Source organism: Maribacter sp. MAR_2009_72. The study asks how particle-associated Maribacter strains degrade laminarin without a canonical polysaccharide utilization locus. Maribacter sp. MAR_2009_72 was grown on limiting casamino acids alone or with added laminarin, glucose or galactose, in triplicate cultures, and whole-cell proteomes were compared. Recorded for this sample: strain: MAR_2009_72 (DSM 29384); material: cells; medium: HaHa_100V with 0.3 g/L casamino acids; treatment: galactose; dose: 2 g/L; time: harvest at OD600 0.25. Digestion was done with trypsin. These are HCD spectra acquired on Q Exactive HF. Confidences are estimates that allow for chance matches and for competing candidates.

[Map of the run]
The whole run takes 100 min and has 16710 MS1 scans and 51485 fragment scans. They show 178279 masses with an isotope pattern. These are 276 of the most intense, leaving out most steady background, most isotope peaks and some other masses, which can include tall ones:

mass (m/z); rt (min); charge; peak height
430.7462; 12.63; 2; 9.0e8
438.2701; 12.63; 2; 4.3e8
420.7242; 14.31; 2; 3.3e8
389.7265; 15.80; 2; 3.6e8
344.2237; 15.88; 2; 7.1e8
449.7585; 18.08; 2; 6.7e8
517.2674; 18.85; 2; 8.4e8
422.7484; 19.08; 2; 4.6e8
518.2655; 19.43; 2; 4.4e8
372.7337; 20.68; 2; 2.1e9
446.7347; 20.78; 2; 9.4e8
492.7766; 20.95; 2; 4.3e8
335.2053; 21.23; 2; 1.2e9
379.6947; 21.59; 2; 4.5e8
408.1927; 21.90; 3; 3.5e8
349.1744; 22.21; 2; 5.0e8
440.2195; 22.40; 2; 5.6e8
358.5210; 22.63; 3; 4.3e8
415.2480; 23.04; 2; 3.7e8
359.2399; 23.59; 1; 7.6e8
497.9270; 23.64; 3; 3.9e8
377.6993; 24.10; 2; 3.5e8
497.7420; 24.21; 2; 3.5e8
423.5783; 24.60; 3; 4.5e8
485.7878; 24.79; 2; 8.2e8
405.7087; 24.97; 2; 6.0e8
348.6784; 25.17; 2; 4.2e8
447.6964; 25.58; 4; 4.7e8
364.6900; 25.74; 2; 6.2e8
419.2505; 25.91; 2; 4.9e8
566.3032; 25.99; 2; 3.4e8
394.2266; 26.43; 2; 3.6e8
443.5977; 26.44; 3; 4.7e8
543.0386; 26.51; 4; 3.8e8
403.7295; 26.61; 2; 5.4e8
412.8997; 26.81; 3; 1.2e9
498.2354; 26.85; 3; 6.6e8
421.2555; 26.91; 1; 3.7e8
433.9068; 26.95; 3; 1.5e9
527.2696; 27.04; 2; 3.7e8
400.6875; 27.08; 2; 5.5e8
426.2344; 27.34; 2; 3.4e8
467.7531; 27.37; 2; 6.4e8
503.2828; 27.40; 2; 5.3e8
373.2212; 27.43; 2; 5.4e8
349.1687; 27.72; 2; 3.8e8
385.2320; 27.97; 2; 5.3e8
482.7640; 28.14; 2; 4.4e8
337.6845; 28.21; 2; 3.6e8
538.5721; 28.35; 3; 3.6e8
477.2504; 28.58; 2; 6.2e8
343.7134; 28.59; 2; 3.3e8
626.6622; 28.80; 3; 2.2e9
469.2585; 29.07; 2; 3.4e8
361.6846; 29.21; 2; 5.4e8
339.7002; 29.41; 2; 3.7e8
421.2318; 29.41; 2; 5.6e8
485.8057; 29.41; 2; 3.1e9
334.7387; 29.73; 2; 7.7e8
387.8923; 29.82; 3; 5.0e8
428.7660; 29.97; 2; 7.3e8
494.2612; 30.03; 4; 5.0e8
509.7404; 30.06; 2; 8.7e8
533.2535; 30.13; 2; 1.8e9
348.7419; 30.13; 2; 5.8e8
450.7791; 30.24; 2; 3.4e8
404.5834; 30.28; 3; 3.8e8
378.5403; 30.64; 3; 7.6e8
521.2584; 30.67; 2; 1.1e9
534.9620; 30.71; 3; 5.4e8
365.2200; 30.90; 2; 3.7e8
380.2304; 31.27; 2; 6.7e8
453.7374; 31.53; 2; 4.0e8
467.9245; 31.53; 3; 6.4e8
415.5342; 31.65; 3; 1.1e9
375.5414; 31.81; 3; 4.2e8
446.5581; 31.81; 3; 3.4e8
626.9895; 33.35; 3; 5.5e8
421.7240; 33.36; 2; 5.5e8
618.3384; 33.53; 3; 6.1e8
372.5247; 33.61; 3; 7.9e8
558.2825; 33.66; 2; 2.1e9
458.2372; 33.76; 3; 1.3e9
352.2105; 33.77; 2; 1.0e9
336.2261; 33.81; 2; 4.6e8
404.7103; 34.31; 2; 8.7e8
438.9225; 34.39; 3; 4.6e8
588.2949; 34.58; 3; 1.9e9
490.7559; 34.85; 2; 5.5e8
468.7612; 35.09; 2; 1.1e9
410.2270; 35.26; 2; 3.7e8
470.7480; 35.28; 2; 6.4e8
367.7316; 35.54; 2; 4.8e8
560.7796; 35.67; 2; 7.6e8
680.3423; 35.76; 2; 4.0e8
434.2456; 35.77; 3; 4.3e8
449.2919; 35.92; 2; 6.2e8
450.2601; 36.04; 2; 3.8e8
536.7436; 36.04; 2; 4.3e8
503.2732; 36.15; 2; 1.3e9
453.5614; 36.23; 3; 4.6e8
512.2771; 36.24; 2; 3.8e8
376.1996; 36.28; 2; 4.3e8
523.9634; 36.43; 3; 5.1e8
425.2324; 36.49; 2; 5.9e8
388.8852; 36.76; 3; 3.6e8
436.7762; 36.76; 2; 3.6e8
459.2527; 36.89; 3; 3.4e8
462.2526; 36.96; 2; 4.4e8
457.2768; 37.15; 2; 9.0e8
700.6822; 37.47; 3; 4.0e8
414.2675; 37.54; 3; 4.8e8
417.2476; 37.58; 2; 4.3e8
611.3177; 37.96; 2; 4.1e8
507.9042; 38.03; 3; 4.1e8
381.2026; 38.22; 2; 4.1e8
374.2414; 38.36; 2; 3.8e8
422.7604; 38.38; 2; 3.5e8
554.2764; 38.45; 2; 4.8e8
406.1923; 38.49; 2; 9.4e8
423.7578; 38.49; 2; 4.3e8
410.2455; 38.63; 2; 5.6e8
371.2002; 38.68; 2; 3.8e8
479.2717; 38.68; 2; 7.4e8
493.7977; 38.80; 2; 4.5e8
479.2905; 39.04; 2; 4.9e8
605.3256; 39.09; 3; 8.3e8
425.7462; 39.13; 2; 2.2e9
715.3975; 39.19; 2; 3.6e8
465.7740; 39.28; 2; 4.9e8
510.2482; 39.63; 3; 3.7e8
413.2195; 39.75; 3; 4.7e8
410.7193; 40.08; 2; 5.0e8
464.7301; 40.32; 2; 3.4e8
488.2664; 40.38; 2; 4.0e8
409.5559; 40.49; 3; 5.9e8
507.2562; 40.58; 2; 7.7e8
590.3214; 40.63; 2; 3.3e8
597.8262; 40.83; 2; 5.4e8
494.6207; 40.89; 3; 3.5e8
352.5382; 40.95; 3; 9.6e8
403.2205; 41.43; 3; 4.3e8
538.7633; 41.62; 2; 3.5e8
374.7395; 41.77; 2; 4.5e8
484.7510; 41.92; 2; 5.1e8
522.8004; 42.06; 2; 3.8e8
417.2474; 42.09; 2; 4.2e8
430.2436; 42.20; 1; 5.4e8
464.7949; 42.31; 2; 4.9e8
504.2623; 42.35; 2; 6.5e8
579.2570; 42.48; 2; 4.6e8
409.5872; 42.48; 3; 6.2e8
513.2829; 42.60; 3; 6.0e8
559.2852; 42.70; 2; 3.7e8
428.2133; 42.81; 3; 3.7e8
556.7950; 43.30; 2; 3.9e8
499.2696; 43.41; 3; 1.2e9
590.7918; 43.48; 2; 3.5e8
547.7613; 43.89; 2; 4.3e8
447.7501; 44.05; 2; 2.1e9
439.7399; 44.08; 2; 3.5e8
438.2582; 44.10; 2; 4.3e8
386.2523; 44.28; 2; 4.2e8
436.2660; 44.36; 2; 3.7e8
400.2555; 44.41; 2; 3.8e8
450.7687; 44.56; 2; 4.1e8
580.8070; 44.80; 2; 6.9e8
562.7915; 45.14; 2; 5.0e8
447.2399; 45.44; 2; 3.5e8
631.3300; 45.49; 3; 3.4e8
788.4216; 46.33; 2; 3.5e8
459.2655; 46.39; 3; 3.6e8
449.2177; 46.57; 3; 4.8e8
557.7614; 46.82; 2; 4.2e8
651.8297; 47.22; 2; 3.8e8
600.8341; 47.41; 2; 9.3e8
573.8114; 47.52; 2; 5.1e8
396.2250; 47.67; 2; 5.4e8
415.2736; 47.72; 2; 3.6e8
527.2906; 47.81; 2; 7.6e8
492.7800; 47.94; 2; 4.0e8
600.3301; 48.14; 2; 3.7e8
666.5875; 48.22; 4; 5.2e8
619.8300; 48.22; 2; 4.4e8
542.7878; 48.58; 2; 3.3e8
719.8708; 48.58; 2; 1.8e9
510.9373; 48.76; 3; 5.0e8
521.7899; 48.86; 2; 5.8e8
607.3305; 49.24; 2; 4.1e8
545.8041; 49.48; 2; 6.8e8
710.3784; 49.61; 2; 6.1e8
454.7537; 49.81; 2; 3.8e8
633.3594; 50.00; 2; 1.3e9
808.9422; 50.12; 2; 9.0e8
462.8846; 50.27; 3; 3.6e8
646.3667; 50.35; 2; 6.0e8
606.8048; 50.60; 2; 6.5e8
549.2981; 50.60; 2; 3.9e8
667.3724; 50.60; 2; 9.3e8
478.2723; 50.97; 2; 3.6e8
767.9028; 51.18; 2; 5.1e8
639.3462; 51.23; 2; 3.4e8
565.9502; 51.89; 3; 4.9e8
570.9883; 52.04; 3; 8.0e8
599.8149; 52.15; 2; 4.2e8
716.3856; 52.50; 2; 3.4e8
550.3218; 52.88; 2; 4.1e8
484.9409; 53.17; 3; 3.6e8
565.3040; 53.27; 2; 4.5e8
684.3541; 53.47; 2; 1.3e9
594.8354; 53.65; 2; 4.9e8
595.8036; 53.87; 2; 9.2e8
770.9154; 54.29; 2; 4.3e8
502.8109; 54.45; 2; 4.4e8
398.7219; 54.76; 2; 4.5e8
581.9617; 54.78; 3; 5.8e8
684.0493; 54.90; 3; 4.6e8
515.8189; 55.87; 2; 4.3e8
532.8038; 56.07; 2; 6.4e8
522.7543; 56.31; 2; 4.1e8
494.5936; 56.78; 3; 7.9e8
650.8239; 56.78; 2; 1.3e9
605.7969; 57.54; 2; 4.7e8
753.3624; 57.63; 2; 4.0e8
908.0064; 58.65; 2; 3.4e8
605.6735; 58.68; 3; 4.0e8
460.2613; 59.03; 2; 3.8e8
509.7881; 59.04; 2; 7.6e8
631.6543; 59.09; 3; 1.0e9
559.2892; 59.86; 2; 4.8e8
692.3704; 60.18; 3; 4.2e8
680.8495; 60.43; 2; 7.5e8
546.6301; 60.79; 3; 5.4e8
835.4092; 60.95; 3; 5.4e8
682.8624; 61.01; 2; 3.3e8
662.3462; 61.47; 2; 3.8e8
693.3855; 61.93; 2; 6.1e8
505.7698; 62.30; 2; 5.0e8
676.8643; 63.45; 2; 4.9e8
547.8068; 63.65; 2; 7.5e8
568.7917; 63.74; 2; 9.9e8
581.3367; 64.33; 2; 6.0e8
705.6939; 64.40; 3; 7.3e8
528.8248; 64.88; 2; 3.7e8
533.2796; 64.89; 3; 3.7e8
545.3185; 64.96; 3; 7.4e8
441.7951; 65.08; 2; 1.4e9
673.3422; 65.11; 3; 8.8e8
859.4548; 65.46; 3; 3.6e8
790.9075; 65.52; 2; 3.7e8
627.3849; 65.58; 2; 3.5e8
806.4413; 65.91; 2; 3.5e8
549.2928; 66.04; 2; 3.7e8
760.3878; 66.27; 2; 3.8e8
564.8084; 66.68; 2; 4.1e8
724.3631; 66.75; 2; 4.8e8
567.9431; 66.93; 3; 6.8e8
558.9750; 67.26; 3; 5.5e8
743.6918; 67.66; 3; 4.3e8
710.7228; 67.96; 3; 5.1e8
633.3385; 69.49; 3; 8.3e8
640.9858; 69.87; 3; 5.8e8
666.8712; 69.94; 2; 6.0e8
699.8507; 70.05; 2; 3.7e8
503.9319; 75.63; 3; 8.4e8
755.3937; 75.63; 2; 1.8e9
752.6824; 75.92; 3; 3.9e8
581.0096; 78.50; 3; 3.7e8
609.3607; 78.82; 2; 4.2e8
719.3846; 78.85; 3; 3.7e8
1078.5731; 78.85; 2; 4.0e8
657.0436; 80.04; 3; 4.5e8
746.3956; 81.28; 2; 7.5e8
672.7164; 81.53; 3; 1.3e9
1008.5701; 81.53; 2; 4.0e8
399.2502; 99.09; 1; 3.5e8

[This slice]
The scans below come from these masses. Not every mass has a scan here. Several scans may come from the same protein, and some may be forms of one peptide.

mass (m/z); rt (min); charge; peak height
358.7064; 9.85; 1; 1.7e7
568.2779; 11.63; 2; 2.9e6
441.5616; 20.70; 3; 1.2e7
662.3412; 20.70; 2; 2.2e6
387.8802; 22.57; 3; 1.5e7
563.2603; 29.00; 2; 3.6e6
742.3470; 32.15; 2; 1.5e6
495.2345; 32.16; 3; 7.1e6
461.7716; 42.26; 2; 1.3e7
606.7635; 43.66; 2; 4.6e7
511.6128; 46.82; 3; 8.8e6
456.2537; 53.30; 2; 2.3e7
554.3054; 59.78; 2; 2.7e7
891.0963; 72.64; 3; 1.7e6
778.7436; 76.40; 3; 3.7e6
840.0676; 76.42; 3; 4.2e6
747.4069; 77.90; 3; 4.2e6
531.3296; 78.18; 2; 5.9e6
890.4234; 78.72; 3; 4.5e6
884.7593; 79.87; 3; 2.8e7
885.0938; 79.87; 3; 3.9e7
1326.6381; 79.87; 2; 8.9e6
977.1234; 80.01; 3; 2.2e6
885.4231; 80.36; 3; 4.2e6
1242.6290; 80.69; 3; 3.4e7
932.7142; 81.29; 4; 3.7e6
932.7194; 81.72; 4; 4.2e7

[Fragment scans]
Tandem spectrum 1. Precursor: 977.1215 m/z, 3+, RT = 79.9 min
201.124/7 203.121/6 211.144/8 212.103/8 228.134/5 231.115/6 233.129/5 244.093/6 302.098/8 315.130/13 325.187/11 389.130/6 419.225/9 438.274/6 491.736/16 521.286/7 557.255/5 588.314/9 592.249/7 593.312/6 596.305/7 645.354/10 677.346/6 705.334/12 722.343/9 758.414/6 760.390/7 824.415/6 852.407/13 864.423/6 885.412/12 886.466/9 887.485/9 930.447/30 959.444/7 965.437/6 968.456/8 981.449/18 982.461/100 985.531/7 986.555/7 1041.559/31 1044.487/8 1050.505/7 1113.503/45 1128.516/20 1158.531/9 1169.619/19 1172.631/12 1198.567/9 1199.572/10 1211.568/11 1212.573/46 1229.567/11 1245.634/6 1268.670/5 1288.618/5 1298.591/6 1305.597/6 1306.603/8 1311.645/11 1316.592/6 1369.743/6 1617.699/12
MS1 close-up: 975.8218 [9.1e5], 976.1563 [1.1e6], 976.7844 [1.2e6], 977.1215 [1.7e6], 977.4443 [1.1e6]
Proposed peptide: AENISVEQTPIEYFFNNPNMGGDALR with an M+3 precursor 60% or AENISVEQ[Deamidated]TPIEYFFNNPNMGGDALR with an M+2 precursor 25%
Peaks accounted for, taking the likeliest candidate:
m/z 315.130: b3
m/z 588.314: y6
m/z 596.305: b6-H2O
m/z 930.447: y9
m/z 1044.487: y10
m/z 1158.531: y11
m/z 1305.597: y12
m/z 1306.603: y12 13C
m/z 1311.645: b12

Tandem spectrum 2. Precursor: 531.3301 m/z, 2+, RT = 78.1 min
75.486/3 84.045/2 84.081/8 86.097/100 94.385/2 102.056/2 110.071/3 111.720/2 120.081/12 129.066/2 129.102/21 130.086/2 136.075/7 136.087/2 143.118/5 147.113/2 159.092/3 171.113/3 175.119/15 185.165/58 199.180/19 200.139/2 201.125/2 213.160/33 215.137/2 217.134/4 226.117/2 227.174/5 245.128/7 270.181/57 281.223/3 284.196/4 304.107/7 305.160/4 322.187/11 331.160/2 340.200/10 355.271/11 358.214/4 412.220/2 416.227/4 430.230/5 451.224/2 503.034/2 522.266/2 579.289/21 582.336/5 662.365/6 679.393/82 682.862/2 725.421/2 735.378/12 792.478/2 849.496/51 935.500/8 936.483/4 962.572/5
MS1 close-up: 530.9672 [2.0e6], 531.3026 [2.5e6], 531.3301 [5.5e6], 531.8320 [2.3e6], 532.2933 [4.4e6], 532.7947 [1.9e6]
Proposed peptide: VLGLPFLFR 99%
Peaks accounted for:
m/z 86.097: imm. L/I
m/z 120.081: imm. F
m/z 143.118: internal-LG-CO
m/z 171.113: internal-LG
m/z 175.119: y1
m/z 185.165: a2
m/z 213.160: b2
m/z 217.134: internal-PF-CO
m/z 245.128: internal-PF
m/z 270.181: b3
m/z 284.196: internal-LGL
m/z 305.160: y2-NH3
m/z 322.187: y2
m/z 340.200: y5^2
m/z 358.214: internal-LPF
m/z 582.336: y4
m/z 662.365: y5-NH3
m/z 679.393: y5
m/z 792.478: y6
m/z 849.496: y7
m/z 962.572: y8
Another precursor seems to contribute: LLSDKVSIGVGAEFR/3 at m/z 530.97, with b2 227.174, y4 522.266, y5 579.289, y7 735.378, y9 935.500

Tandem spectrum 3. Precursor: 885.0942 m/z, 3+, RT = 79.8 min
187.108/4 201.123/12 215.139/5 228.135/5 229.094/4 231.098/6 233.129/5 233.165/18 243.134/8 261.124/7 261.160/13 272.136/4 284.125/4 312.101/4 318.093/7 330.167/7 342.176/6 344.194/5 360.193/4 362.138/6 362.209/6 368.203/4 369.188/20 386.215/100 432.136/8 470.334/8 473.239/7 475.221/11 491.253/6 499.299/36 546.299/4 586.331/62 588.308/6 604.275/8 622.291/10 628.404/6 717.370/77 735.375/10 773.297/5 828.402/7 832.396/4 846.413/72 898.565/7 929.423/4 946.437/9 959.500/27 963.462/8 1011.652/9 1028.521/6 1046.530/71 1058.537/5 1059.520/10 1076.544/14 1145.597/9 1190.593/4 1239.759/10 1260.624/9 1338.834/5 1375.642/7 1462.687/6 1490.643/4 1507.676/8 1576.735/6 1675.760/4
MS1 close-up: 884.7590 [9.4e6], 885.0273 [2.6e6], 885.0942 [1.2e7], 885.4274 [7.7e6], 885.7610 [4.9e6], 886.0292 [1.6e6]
Proposed peptide: FLTEMLNNLNSDDVSLEMSLPNR with an M+1 precursor 99%
Peaks accounted for:
m/z 187.108: internal-VS
m/z 201.123: internal-SL
m/z 215.139: internal-LT
m/z 228.135: internal-LN
m/z 229.094: internal-NN
m/z 231.098: internal-TE
m/z 233.165: a2
m/z 243.134: internal-LE
m/z 261.160: b2
m/z 272.136: y2-NH3
m/z 318.093: internal-SDD
m/z 330.167: internal-SLE
m/z 342.176: internal-LNN
m/z 344.194: b3-H2O
m/z 362.138: internal-TEM
m/z 362.209: b3
m/z 368.203: y3-H2O
m/z 369.188: y3-NH3
m/z 386.215: y3
m/z 432.136: internal-NSDD
m/z 473.239: b4-H2O
m/z 475.221: internal-LTEM
m/z 491.253: b4
m/z 499.299: y4
m/z 586.331: y5
m/z 604.275: b5-H2O
m/z 622.291: b5
m/z 717.370: y6
m/z 735.375: b6
m/z 828.402: y7-H2O
m/z 832.396: b7-NH3
m/z 846.413: y7
m/z 946.437: b8-NH3
m/z 959.500: y8
m/z 963.462: b8
m/z 1028.521: y9-H2O
m/z 1046.530: y9
m/z 1058.537: b9-H2O
m/z 1059.520: b9-NH3
m/z 1076.544: b9
m/z 1145.597: y10
m/z 1190.593: b10
m/z 1260.624: y11
m/z 1375.642: y12
m/z 1462.687: y13
m/z 1490.643: b13-NH3
m/z 1507.676: b13
m/z 1576.735: y14
m/z 1675.760: b15-H2O

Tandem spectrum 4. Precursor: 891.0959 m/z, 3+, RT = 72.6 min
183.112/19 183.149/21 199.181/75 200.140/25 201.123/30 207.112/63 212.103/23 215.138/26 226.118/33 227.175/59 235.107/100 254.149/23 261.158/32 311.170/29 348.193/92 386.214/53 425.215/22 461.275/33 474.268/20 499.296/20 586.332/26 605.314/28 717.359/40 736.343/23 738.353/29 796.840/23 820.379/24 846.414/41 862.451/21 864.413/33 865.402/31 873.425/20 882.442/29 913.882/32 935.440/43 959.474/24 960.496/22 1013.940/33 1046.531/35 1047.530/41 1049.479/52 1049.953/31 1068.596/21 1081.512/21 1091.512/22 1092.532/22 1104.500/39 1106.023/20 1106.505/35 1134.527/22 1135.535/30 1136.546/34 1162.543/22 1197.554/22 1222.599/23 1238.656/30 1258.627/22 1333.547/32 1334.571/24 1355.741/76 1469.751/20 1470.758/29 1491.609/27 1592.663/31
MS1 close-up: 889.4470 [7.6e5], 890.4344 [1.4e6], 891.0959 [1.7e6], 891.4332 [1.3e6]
Proposed peptide: FLTEM[Oxidation]LNNLNSDDVSLEMSLPNR with an M+3 precursor 90%
Peaks accounted for:
m/z 261.158: b2
m/z 386.214: y3
m/z 499.296: y4
m/z 586.332: y5
m/z 717.359: y6
m/z 846.414: y7
m/z 865.402: b7
m/z 959.474: y8
m/z 1046.531: y9
m/z 1047.530: y9 13C
m/z 1092.532: b9

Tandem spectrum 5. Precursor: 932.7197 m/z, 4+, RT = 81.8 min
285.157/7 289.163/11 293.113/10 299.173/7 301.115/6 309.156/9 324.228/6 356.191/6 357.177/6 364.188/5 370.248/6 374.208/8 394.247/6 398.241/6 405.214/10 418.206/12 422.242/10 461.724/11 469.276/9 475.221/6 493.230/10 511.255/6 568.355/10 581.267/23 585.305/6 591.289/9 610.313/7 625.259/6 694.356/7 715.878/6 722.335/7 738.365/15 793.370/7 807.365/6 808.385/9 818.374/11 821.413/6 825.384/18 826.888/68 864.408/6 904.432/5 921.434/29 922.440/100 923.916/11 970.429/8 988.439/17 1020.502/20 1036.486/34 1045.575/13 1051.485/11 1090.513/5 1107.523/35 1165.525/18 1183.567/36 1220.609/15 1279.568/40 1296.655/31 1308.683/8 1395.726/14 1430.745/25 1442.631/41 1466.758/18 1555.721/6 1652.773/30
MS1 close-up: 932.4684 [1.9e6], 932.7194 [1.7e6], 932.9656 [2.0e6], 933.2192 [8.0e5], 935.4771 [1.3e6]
Proposed peptide: SIYEFGQYPIN[Deamidated]GQVQTILNEPLLANPSFTWER with an M+2 precursor 65% or SIYEFGQYPINGQVQTILN[Deamidated]EPLLANPSFTWER with an M+2 precursor 10% or SIYEFGQYPINGQVQTILNEPLLANPSFTWER with an M+3 precursor 5%
Peaks accounted for, taking the likeliest candidate:
m/z 285.157: internal-GQV
m/z 299.173: internal-LAN
m/z 301.115: internal-N[Deamidated]GQ
m/z 324.228: internal-PLL
m/z 356.191: internal-QVQ
m/z 357.177: internal-LNE
m/z 364.188: b3
m/z 374.208: internal-YPI
m/z 461.724: y7^2
m/z 475.221: b4-H2O
m/z 493.230: b4
m/z 511.255: internal-PIN[Deamidated]GQ
m/z 591.289: y4
m/z 715.878: y12^2
m/z 738.365: y5
m/z 807.365: b7-H2O
m/z 825.384: b7
m/z 904.432: y7-H2O
m/z 922.440: y7
m/z 970.429: b8-H2O
m/z 988.439: b8
m/z 1036.486: y8
m/z 1107.523: y9
m/z 1220.609: y10
m/z 1430.745: y12

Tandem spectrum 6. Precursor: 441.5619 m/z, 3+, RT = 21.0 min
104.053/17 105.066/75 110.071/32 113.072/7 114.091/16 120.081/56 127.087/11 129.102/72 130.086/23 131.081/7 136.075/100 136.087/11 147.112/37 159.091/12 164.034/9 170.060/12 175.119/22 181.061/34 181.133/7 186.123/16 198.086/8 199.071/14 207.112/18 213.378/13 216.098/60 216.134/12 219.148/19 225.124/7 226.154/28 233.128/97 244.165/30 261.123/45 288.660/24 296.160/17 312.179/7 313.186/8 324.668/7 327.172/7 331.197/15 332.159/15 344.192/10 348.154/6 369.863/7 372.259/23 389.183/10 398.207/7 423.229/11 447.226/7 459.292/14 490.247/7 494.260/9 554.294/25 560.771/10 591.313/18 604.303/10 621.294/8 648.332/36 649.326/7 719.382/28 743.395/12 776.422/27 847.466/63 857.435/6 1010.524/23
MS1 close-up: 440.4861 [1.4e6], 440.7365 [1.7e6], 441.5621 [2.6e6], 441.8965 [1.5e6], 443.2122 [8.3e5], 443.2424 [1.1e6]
Proposed peptide: SQPYAGPYSPKK 98%
Peaks accounted for:
m/z 129.102: y1-H2O
m/z 130.086: y1-NH3
m/z 136.075: imm. Y
m/z 147.112: y1
m/z 198.086: b2-H2O
m/z 199.071: b2-NH3
m/z 216.098: b2
m/z 313.186: internal-SPK
m/z 332.159: internal-PYA
m/z 348.154: internal-PYS
m/z 369.863: y10^3
m/z 372.259: y3
m/z 389.183: internal-QPY
m/z 459.292: y4
m/z 554.294: y10^2
m/z 776.422: y7
m/z 847.466: y8
m/z 1010.524: y9

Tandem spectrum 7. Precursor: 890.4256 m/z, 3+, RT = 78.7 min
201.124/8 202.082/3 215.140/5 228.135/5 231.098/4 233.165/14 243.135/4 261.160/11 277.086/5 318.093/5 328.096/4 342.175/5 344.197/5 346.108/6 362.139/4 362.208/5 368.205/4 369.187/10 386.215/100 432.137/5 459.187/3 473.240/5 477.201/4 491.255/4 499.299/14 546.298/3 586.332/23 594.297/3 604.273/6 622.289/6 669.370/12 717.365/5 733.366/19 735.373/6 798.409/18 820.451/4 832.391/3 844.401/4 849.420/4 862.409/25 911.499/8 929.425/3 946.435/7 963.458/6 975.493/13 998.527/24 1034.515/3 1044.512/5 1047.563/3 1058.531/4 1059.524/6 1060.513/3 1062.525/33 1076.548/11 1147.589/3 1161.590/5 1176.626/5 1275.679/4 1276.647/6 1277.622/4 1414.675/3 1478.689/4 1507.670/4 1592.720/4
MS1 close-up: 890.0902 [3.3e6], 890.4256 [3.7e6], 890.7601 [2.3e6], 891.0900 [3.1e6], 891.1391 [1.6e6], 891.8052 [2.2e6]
Proposed peptide: FLTEMLNNLNSDDVSLEM[Oxidation]SLPNR with an M+1 precursor 99%
Peaks accounted for:
m/z 201.124: internal-SL
m/z 202.082: internal-NS
m/z 215.140: internal-LT
m/z 228.135: internal-LN
m/z 231.098: internal-TE
m/z 233.165: a2
m/z 243.135: internal-LE
m/z 261.160: b2
m/z 277.086: internal-EM[Oxidation]
m/z 318.093: internal-SDD
m/z 342.175: internal-LNN
m/z 344.197: b3-H2O
m/z 362.139: internal-TEM
m/z 362.208: b3
m/z 368.205: y3-H2O
m/z 369.187: y3-NH3
m/z 386.215: y3
m/z 432.137: internal-NSDD
m/z 473.240: b4-H2O
m/z 477.201: internal-SLEM[Oxidation]
m/z 491.255: b4
m/z 499.299: y4
m/z 586.332: y5
m/z 594.297: a5
m/z 604.273: b5-H2O
m/z 622.289: b5
m/z 669.370: y6-CH4SO
m/z 717.365: b6-H2O
m/z 733.366: y6
m/z 735.373: b6
m/z 798.409: y7-CH4SO
m/z 832.391: b7-NH3
m/z 844.401: y7-H2O
m/z 849.420: b7
m/z 862.409: y7
m/z 911.499: y8-CH4SO
m/z 946.435: b8-NH3
m/z 963.458: b8
m/z 975.493: y8
m/z 998.527: y9-CH4SO
m/z 1044.512: y9-H2O
m/z 1058.531: b9-H2O
m/z 1059.524: b9-NH3
m/z 1062.525: y9
m/z 1076.548: b9
m/z 1161.590: y10
m/z 1277.622: b11
m/z 1414.675: y13-CH4SO
m/z 1478.689: y13
m/z 1507.670: b13
m/z 1592.720: y14

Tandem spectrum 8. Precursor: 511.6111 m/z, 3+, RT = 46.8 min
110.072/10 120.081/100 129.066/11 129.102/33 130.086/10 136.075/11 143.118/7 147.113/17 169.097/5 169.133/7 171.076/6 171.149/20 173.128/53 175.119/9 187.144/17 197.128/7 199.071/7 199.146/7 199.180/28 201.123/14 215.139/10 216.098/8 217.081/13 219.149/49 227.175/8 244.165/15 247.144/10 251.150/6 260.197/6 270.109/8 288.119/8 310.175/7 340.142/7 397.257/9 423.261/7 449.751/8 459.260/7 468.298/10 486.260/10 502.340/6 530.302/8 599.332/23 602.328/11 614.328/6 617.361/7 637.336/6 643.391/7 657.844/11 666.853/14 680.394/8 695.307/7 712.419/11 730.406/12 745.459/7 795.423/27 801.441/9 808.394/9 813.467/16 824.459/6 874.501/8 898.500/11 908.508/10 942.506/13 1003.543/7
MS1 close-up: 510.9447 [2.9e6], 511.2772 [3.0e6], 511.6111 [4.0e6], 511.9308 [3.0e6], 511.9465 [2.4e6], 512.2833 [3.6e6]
Proposed peptide: no peptide assigned

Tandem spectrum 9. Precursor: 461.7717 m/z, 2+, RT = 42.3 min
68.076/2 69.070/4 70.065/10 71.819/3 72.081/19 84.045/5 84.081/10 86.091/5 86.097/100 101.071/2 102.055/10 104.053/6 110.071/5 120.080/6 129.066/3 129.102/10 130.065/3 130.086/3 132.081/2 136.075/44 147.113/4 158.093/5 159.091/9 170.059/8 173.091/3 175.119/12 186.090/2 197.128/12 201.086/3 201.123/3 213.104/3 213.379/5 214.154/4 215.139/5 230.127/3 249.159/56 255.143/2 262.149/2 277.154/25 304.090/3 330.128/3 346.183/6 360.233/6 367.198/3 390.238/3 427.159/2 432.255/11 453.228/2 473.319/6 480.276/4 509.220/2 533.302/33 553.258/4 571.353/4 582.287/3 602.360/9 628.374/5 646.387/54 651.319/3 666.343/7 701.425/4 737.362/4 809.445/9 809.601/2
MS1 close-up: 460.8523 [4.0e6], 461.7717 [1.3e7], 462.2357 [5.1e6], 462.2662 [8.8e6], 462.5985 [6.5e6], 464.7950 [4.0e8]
Proposed peptide: IYLTGLSR 85% or IYITGLSR 15%
Peaks accounted for, taking the likeliest candidate:
m/z 86.097: imm. L/I
m/z 136.075: imm. Y
m/z 158.093: y1-NH3
m/z 175.119: y1
m/z 197.128: internal-LT-H2O
m/z 201.123: internal-LS
m/z 215.139: internal-LT
m/z 249.159: a2
m/z 262.149: y2
m/z 277.154: b2
m/z 390.238: b3
m/z 432.255: y4
m/z 533.302: y5
m/z 628.374: y6-H2O
m/z 646.387: y6
m/z 809.445: y7
Another precursor seems to contribute: QIEAEIVEIGKR/3 at m/z 462.26, with y3 360.233, y4 473.319, y5 602.360, y6 701.425

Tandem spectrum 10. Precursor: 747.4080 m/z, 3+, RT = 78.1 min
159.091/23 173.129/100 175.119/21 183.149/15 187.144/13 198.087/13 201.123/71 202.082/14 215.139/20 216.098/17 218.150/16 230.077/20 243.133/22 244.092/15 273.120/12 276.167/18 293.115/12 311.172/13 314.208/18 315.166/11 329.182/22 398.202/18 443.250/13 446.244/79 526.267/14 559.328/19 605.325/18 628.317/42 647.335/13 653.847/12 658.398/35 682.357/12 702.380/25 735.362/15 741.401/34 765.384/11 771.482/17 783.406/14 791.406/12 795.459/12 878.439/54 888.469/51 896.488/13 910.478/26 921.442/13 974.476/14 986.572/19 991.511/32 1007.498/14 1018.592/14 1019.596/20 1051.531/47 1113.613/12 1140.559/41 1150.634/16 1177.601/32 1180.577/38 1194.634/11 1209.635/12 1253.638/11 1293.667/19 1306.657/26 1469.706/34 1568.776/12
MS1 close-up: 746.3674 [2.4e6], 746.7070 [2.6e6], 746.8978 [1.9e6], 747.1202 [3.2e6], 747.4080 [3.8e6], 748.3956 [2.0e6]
Proposed peptide: KSVFGYTLEDINTIVLPMAK with an M+1 precursor 99%
Peaks accounted for:
m/z 201.123: y2-NH3
m/z 218.150: y2
m/z 311.172: internal-INT-H2O
m/z 314.208: internal-TIV
m/z 329.182: internal-INT
m/z 446.244: y4
m/z 559.328: y5
m/z 658.398: y6
m/z 682.357: b6
m/z 741.401: parent-NH3^3
m/z 771.482: y7
m/z 783.406: b7
m/z 791.406: b14^2
m/z 896.488: b8
m/z 986.572: y9
m/z 1140.559: b10
m/z 1253.638: b11

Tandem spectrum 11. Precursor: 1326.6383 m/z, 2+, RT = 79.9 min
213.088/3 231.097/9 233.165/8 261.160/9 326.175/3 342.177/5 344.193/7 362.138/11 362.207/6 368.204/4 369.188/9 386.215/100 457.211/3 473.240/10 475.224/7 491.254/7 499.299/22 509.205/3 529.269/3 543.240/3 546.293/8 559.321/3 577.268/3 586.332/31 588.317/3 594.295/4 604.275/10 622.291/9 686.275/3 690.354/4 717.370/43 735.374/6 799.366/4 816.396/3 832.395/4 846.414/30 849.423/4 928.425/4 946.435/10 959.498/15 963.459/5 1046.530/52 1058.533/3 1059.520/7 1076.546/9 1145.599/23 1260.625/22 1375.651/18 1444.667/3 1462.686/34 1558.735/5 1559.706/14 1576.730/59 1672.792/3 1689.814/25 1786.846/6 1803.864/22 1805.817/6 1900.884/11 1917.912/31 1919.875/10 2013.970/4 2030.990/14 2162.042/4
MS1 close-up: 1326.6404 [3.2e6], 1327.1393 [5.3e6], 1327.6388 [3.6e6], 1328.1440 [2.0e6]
Proposed peptide: FLTEMLNNLNSDDVSLEMSLPNR 99%
Peaks accounted for:
m/z 213.088: internal-TE-H2O
m/z 231.097: internal-TE
m/z 233.165: a2
m/z 261.160: b2
m/z 342.177: internal-LNN
m/z 344.193: b3-H2O
m/z 362.138: internal-TEM
m/z 362.207: b3
m/z 368.204: y3-H2O
m/z 369.188: y3-NH3
m/z 386.215: y3
m/z 473.240: b4-H2O
m/z 475.224: internal-LTEM
m/z 491.254: b4
m/z 499.299: y4
m/z 586.332: y5
m/z 594.295: a5
m/z 604.275: b5-H2O
m/z 622.291: b5
m/z 717.370: y6
m/z 735.374: b6
m/z 832.395: b7-NH3
m/z 846.414: y7
m/z 849.423: b7
m/z 946.435: b8-NH3
m/z 959.498: y8
m/z 963.459: b8
m/z 1046.530: y9
m/z 1058.533: b9-H2O
m/z 1059.520: b9-NH3
m/z 1076.546: b9
m/z 1145.599: y10
m/z 1260.625: y11
m/z 1375.651: y12
m/z 1444.667: y13-H2O
m/z 1462.686: y13
m/z 1559.706: y14-NH3
m/z 1576.730: y14
m/z 1672.792: y15-NH3
m/z 1689.814: y15
m/z 1803.864: y16
m/z 1900.884: y17-NH3
m/z 1917.912: y17
m/z 2013.970: y18-NH3
m/z 2030.990: y18

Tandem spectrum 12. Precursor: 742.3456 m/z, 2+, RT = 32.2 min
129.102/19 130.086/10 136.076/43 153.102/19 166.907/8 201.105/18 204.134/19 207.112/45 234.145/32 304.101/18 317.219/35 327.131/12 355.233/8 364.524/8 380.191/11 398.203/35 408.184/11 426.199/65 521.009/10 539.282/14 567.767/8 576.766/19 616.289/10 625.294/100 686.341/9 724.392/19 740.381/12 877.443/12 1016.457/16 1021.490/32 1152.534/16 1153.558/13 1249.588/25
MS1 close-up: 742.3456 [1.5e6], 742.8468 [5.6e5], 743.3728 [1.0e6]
Proposed peptide: AYPMGSHYLTESK 95%
Peaks accounted for:
m/z 129.102: y1-H2O
m/z 130.086: y1-NH3
m/z 136.076: imm. Y
m/z 207.112: a2
m/z 234.145: y2
m/z 567.767: y10-H2O^2
m/z 576.766: y10^2
m/z 616.289: y11-H2O^2
m/z 625.294: y11^2
m/z 740.381: y6
m/z 877.443: y7
m/z 1021.490: y9
m/z 1152.534: y10
m/z 1249.588: y11

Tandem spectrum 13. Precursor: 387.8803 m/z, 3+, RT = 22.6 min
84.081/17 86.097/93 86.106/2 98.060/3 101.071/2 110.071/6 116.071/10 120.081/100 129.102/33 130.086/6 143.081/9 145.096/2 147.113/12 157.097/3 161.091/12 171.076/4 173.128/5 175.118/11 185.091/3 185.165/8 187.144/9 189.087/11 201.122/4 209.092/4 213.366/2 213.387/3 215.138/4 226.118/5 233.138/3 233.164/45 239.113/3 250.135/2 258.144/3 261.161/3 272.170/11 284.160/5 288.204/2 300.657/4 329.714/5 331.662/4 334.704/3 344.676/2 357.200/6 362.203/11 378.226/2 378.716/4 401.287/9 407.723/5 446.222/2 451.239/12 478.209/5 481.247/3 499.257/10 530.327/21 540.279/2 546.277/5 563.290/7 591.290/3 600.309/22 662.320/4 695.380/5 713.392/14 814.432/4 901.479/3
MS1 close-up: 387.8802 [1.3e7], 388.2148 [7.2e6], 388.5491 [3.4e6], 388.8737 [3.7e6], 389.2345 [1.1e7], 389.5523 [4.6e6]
Proposed peptide: no peptide assigned

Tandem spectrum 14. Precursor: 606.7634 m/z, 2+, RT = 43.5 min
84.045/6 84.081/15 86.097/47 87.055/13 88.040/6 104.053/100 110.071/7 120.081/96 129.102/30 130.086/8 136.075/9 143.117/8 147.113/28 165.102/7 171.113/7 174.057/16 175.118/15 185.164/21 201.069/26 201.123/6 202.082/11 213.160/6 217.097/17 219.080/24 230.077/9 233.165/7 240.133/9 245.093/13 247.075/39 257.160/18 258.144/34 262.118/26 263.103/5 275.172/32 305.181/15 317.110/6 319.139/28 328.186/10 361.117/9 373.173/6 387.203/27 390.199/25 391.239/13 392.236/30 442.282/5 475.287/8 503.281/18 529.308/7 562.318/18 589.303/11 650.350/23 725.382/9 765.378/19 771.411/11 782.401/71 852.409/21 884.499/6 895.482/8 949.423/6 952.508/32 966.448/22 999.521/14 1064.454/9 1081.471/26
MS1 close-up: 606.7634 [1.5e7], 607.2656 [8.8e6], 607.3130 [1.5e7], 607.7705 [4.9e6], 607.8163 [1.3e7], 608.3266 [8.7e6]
Proposed peptide: MDNSDFLDQK 99%
Peaks accounted for:
m/z 84.045: imm. Q-NH3
m/z 84.081: imm. K-NH3
m/z 86.097: imm. L/I
m/z 87.055: imm. N
m/z 88.040: imm. D
m/z 104.053: imm. M
m/z 120.081: imm. F
m/z 129.102: y1-H2O
m/z 130.086: y1-NH3
m/z 147.113: y1
m/z 202.082: internal-NS
m/z 219.080: a2
m/z 230.077: internal-DN
m/z 247.075: b2
m/z 257.160: y2-H2O
m/z 258.144: y2-NH3
m/z 263.103: internal-DF
m/z 275.172: y2
m/z 317.110: internal-DNS
m/z 361.117: b3
m/z 373.173: y3-NH3
m/z 390.199: y3
m/z 503.281: y4
m/z 650.350: y5
m/z 765.378: y6
m/z 852.409: y7
m/z 949.423: y8-NH3
m/z 966.448: y8
m/z 1064.454: y9-NH3
m/z 1081.471: y9

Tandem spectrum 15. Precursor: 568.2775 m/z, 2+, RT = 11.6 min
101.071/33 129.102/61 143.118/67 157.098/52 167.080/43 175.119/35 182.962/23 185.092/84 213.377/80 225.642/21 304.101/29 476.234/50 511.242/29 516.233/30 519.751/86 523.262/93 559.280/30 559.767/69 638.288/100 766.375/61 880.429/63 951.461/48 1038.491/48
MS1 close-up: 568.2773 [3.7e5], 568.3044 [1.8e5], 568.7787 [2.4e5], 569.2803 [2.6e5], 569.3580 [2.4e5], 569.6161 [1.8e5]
Proposed peptide: PSANKDQYGR 99%
Peaks accounted for:
m/z 101.071: imm. Q
m/z 157.098: a2
m/z 167.080: b2-H2O
m/z 175.119: y1
m/z 185.092: b2
m/z 476.234: y8^2
m/z 511.242: y9-NH3^2
m/z 519.751: y9^2
m/z 523.262: y4
m/z 559.767: parent-NH3^2
m/z 638.288: y5
m/z 766.375: y6
m/z 880.429: y7
m/z 951.461: y8
m/z 1038.491: y9

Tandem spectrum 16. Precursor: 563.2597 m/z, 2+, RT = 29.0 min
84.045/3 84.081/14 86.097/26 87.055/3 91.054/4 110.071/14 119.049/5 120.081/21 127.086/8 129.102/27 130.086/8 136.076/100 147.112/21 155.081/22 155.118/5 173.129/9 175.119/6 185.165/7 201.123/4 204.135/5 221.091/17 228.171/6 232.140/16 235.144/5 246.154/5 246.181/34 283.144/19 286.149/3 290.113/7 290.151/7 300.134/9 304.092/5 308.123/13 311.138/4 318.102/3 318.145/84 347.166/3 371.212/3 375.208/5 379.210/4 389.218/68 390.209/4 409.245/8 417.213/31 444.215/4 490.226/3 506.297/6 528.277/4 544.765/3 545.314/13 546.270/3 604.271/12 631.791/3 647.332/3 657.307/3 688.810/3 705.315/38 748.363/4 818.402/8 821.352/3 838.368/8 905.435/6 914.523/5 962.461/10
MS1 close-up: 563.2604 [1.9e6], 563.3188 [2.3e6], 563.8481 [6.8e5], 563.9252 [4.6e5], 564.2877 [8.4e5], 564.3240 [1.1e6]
Proposed peptide: YGSITNE[Methyl]DGR 90%
Peaks accounted for:
m/z 86.097: imm. L/I
m/z 87.055: imm. N
m/z 136.076: imm. Y
m/z 175.119: y1
m/z 221.091: b2
m/z 232.140: y2
m/z 290.113: b3-H2O
m/z 308.123: b3
m/z 347.166: y3
m/z 444.215: y8-H2O^2
m/z 490.226: y4
m/z 604.271: y5
m/z 705.315: y6
m/z 818.402: y7
m/z 905.435: y8
m/z 962.461: y9

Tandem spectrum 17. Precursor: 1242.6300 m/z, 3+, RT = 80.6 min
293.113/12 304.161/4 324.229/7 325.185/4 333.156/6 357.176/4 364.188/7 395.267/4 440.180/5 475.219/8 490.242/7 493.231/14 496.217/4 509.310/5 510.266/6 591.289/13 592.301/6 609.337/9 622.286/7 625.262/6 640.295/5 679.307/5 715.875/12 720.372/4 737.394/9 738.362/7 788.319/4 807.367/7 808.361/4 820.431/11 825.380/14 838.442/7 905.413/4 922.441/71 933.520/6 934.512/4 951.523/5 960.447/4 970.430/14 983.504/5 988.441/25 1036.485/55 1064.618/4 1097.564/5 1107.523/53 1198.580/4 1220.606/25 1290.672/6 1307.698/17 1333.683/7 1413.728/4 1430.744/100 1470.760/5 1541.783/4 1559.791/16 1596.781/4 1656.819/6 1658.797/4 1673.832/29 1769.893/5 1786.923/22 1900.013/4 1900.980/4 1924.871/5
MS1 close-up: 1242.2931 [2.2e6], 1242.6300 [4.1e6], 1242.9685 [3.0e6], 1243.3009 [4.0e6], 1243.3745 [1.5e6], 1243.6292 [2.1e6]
Proposed peptide: SIYEFGQYPINGQVQTILNEPLLANPSFTWER with an M+1 precursor 90%
Peaks accounted for:
m/z 293.113: internal-YE
m/z 304.161: y2
m/z 324.229: internal-PLL
m/z 325.185: internal-PIN
m/z 333.156: internal-FGQ
m/z 357.176: internal-LNE
m/z 364.188: b3
m/z 395.267: internal-PLLA
m/z 440.180: internal-YEF
m/z 475.219: b4-H2O
m/z 490.242: y3
m/z 493.231: b4
m/z 496.217: internal-FGQY
m/z 509.310: internal-PLLAN
m/z 510.266: internal-PINGQ
m/z 591.289: y4
m/z 609.337: internal-PINGQV
m/z 622.286: b5-H2O
m/z 640.295: b5
m/z 679.307: b6-H2O
m/z 715.875: y12^2
m/z 738.362: y5
m/z 807.367: b7-H2O
m/z 808.361: b7-NH3
m/z 825.380: b7
m/z 905.413: y7-NH3
m/z 922.441: y7
m/z 960.447: a8
m/z 970.430: b8-H2O
m/z 988.441: b8
m/z 1036.485: y8
m/z 1107.523: y9
m/z 1198.580: b10
m/z 1220.606: y10
m/z 1333.683: y11
m/z 1413.728: y12-NH3
m/z 1430.744: y12
m/z 1541.783: y13-H2O
m/z 1559.791: y13
m/z 1596.781: b14
m/z 1656.819: y14-NH3
m/z 1673.832: y14
m/z 1769.893: y15-NH3
m/z 1786.923: y15
m/z 1900.013: y16

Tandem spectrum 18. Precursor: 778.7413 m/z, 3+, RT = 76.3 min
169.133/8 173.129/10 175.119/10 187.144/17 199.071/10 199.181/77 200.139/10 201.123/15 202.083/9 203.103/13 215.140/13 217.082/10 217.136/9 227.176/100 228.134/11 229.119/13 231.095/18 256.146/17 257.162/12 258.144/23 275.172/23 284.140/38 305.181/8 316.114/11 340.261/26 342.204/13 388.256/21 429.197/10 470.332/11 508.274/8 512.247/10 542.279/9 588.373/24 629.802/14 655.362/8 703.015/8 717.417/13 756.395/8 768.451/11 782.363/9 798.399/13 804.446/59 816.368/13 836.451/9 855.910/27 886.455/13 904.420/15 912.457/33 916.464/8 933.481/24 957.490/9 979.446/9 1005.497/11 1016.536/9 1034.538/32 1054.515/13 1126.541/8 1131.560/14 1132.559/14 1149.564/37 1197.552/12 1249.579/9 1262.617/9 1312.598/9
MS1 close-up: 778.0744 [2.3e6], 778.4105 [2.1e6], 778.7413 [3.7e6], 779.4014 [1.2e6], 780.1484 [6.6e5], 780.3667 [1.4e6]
Proposed peptide: ILILDEATSNLDTESESLIQK with an M+2 precursor 65% or ILILDEATSN[Deamidated]LDTESESLIQK with an M+1 precursor 30%
Peaks accounted for, taking the likeliest candidate:
m/z 173.129: internal-SL-CO
m/z 199.071: internal-DT-H2O
m/z 199.181: a2
m/z 200.139: internal-NL-CO
m/z 201.123: internal-SL
m/z 202.083: internal-SN
m/z 217.082: internal-DT
m/z 227.176: b2
m/z 228.134: internal-NL
m/z 229.119: internal-LD
m/z 257.162: y2-H2O
m/z 258.144: y2-NH3
m/z 275.172: y2
m/z 316.114: internal-DEA
m/z 340.261: b3
m/z 342.204: internal-ILD
m/z 388.256: y3
m/z 429.197: internal-LDEA
m/z 588.373: y5
m/z 717.417: y6
m/z 768.451: b7
m/z 804.446: y7
m/z 916.464: y8-NH3
m/z 1016.536: y9-H2O
m/z 1034.538: y9
m/z 1131.560: y10-H2O
m/z 1132.559: y10-H2O 13C
m/z 1149.564: y10

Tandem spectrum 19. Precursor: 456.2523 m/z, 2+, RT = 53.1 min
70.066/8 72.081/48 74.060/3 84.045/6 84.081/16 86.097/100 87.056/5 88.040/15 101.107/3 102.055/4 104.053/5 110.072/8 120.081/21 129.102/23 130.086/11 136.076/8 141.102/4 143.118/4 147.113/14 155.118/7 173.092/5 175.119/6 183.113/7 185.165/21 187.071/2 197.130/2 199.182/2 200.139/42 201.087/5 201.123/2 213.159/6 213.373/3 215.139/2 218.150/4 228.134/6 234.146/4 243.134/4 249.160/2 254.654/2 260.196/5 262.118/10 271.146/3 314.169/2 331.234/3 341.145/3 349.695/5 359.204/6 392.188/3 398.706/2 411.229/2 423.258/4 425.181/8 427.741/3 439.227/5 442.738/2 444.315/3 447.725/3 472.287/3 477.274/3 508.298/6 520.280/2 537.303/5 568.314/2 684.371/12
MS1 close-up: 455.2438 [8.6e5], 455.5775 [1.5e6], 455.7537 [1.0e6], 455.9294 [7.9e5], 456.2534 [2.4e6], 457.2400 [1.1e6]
Proposed peptide: NIFNYLK 85%
Peaks accounted for:
m/z 84.081: imm. K-NH3
m/z 86.097: imm. L/I
m/z 87.056: a1
m/z 101.107: imm. K
m/z 120.081: imm. F
m/z 129.102: y1-H2O
m/z 130.086: y1-NH3
m/z 136.076: imm. Y
m/z 147.113: y1
m/z 200.139: a2
m/z 228.134: b2
m/z 260.196: y2
m/z 262.118: internal-FN
m/z 423.258: y3
m/z 425.181: internal-FNY
m/z 520.280: y4-NH3
m/z 537.303: y4
m/z 684.371: y5

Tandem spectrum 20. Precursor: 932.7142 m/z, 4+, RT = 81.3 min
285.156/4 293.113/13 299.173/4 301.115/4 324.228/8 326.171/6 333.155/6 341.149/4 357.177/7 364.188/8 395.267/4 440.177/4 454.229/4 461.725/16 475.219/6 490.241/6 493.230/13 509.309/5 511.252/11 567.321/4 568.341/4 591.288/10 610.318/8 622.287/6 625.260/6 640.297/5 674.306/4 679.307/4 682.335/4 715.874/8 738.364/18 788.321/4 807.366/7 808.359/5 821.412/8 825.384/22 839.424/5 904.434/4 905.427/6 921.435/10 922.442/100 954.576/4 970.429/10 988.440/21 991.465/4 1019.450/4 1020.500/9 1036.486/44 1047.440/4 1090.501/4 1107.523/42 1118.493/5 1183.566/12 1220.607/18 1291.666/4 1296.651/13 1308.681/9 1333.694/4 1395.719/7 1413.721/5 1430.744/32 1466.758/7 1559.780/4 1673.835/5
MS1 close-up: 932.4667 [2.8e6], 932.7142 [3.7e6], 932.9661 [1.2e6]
Proposed peptide: SIYEFGQYPIN[Deamidated]GQVQTILNEPLLANPSFTWER with an M+2 precursor 75%
Peaks accounted for:
m/z 285.156: internal-GQV
m/z 293.113: internal-YE
m/z 299.173: internal-LAN
m/z 301.115: internal-N[Deamidated]GQ
m/z 324.228: internal-PLL
m/z 326.171: internal-PIN[Deamidated]
m/z 333.155: internal-FGQ
m/z 341.149: internal-NEP
m/z 357.177: internal-LNE
m/z 364.188: b3
m/z 395.267: internal-PLLA
m/z 454.229: internal-LNEP
m/z 461.725: y7^2
m/z 475.219: b4-H2O
m/z 490.241: y3
m/z 493.230: b4
m/z 509.309: internal-PLLAN
m/z 511.252: internal-PIN[Deamidated]GQ
m/z 591.288: y4
m/z 610.318: internal-PIN[Deamidated]GQV
m/z 622.287: b5-H2O
m/z 640.297: b5
m/z 679.307: b6-H2O
m/z 715.874: y12^2
m/z 738.364: y5
m/z 807.366: b7-H2O
m/z 808.359: b7-NH3
m/z 825.384: b7
m/z 904.434: y7-H2O
m/z 922.442: y7
m/z 970.429: b8-H2O
m/z 988.440: b8
m/z 1019.450: y8-NH3
m/z 1036.486: y8
m/z 1090.501: y9-NH3
m/z 1107.523: y9
m/z 1220.607: y10
m/z 1333.694: y11
m/z 1413.721: y12-NH3
m/z 1430.744: y12
m/z 1559.780: y13
m/z 1673.835: y14

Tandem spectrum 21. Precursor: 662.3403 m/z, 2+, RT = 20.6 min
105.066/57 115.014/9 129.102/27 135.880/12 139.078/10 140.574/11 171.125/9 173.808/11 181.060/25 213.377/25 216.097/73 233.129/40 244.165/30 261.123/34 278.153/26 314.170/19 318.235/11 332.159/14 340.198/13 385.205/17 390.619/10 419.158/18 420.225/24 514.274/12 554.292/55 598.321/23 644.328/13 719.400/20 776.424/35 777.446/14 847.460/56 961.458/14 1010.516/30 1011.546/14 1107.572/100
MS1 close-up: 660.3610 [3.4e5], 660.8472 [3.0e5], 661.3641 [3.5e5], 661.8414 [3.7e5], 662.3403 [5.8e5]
Proposed peptide: SQPYAGPYSPKK with an M+1 precursor 90%
Peaks accounted for:
m/z 129.102: y1-H2O
m/z 216.097: b2
m/z 233.129: internal-PY-CO
m/z 261.123: internal-PY
m/z 332.159: internal-PYA
m/z 554.292: y10^2
m/z 719.400: y6
m/z 776.424: y7
m/z 847.460: y8
m/z 1010.516: y9
m/z 1107.572: y10

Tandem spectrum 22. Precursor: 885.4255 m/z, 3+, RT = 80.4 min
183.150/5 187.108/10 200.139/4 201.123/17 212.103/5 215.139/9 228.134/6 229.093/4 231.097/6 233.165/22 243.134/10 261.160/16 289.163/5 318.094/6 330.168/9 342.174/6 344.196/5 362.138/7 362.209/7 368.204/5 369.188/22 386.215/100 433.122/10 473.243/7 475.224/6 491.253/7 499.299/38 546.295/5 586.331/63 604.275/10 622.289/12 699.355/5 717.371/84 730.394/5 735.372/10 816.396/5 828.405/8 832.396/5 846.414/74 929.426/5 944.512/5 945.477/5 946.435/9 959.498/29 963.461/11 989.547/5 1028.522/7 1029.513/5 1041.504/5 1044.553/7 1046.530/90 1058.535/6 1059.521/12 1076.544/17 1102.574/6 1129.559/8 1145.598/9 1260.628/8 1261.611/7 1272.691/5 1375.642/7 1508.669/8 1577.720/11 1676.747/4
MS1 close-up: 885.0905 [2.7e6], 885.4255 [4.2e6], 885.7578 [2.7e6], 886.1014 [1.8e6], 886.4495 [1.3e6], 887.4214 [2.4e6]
Proposed peptide: FLTEMLNNLN[Deamidated]SDDVSLEMSLPNR with an M+1 precursor 50% or FLTEMLNNLNSDDVSLEMSLPNR with an M+2 precursor 40%
Peaks accounted for, taking the likeliest candidate:
m/z 187.108: internal-VS
m/z 200.139: internal-LN-CO
m/z 201.123: internal-SL
m/z 212.103: internal-PN
m/z 215.139: internal-LT
m/z 228.134: internal-LN
m/z 229.093: internal-NN
m/z 231.097: internal-TE
m/z 233.165: a2
m/z 243.134: internal-LE
m/z 261.160: b2
m/z 289.163: y2
m/z 318.094: internal-N[Deamidated]SD
m/z 330.168: internal-SLE
m/z 344.196: b3-H2O
m/z 362.138: internal-TEM
m/z 362.209: b3
m/z 368.204: y3-H2O
m/z 369.188: y3-NH3
m/z 386.215: y3
m/z 433.122: internal-N[Deamidated]SDD
m/z 473.243: b4-H2O
m/z 475.224: internal-LTEM
m/z 491.253: b4
m/z 499.299: y4
m/z 586.331: y5
m/z 604.275: b5-H2O
m/z 622.289: b5
m/z 699.355: y6-H2O
m/z 717.371: y6
m/z 735.372: b6
m/z 828.405: y7-H2O
m/z 832.396: b7-NH3
m/z 846.414: y7
m/z 946.435: b8-NH3
m/z 959.498: y8
m/z 963.461: b8
m/z 1028.522: y9-H2O
m/z 1029.513: y9-NH3
m/z 1046.530: y9
m/z 1058.535: b9-H2O
m/z 1059.521: b9-NH3
m/z 1076.544: b9
m/z 1145.598: y10
m/z 1260.628: y11
m/z 1375.642: y12
m/z 1508.669: b13
m/z 1577.720: y14
m/z 1676.747: b15-H2O

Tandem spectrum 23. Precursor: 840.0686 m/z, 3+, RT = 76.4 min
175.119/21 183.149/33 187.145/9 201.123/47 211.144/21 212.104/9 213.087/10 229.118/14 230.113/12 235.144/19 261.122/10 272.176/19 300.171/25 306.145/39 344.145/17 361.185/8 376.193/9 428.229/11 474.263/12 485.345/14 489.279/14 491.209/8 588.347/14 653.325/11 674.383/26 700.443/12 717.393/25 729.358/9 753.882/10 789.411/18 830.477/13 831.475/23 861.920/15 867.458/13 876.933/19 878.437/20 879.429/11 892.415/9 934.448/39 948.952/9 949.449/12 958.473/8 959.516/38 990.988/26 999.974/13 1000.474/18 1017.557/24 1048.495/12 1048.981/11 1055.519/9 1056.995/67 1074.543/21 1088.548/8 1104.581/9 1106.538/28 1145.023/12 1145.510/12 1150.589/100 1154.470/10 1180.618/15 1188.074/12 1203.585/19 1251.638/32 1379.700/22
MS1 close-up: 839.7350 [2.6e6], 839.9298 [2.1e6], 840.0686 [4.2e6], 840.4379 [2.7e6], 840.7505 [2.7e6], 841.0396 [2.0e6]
Proposed peptide: not identified

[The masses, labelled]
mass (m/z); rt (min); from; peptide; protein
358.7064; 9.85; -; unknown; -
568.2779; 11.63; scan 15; PSANKDQYGR; -
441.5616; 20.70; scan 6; SQPYAGPYSPKK; -
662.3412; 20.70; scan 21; SQPYAGPYSPKK with an M+1 precursor; -
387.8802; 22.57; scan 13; unknown; -
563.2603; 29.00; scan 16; YGSITNE[Methyl]DGR; -
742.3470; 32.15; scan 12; AYPMGSHYLTESK; ABC-type Fe3+/spermidine/putrescine transport systems, ATPase components (A0A1H4KQX3)
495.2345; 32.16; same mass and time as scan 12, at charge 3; AYPMGSHYLTESK; ABC-type Fe3+/spermidine/putrescine transport systems, ATPase components (A0A1H4KQX3)
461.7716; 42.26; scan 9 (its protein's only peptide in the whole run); IYLTGLSR; Dienelactone hydrolase family protein (A0A1H4Q931) (rests on one peptide)
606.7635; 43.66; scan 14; MDNSDFLDQK; -
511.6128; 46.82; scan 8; unknown; -
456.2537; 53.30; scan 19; NIFNYLK; ABC-type Fe3+/spermidine/putrescine transport systems, ATPase components (A0A1H4KQX3)
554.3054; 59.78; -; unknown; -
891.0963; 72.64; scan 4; FLTEM[Oxidation]LNNLNSDDVSLEMSLPNR with an M+3 precursor; -
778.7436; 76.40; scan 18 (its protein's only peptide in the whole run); ILILDEATSNLDTESESLIQK with an M+2 precursor (uncertain); ABC transporter permease (A0A223V597) (rests on one peptide)
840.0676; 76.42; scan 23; unknown; -
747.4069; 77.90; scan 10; KSVFGYTLEDINTIVLPMAK with an M+1 precursor; -
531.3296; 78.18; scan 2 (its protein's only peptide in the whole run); VLGLPFLFR; Tripartite ATP-independent transporter solute receptor, DctP family (A0ABY0UN89) (rests on one peptide)
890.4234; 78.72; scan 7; FLTEMLNNLNSDDVSLEM[Oxidation]SLPNR with an M+1 precursor; -
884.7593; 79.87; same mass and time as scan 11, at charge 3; FLTEMLNNLNSDDVSLEMSLPNR; -
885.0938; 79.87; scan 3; FLTEMLNNLNSDDVSLEMSLPNR with an M+1 precursor; -
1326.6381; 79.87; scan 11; FLTEMLNNLNSDDVSLEMSLPNR; -
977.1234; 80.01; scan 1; AENISVEQTPIEYFFNNPNMGGDALR with an M+3 precursor (uncertain); -
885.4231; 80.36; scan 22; FLTEMLNNLN[Deamidated]SDDVSLEMSLPNR with an M+1 precursor (uncertain); -
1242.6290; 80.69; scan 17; SIYEFGQYPINGQVQTILNEPLLANPSFTWER with an M+1 precursor; -
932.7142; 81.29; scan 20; SIYEFGQYPIN[Deamidated]GQVQTILNEPLLANPSFTWER with an M+2 precursor (uncertain); -
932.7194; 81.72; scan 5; SIYEFGQYPIN[Deamidated]GQVQTILNEPLLANPSFTWER with an M+2 precursor (uncertain); -

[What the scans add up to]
- Scans 12 and 19: 2 peptides of ABC-type Fe3+/spermidine/putrescine transport systems, ATPase components (SAMN05192540_1041, A0A1H4KQX3, Maribacter dokdonensis). These scans cover residues 175-181 and 277-289 of its 330 residues.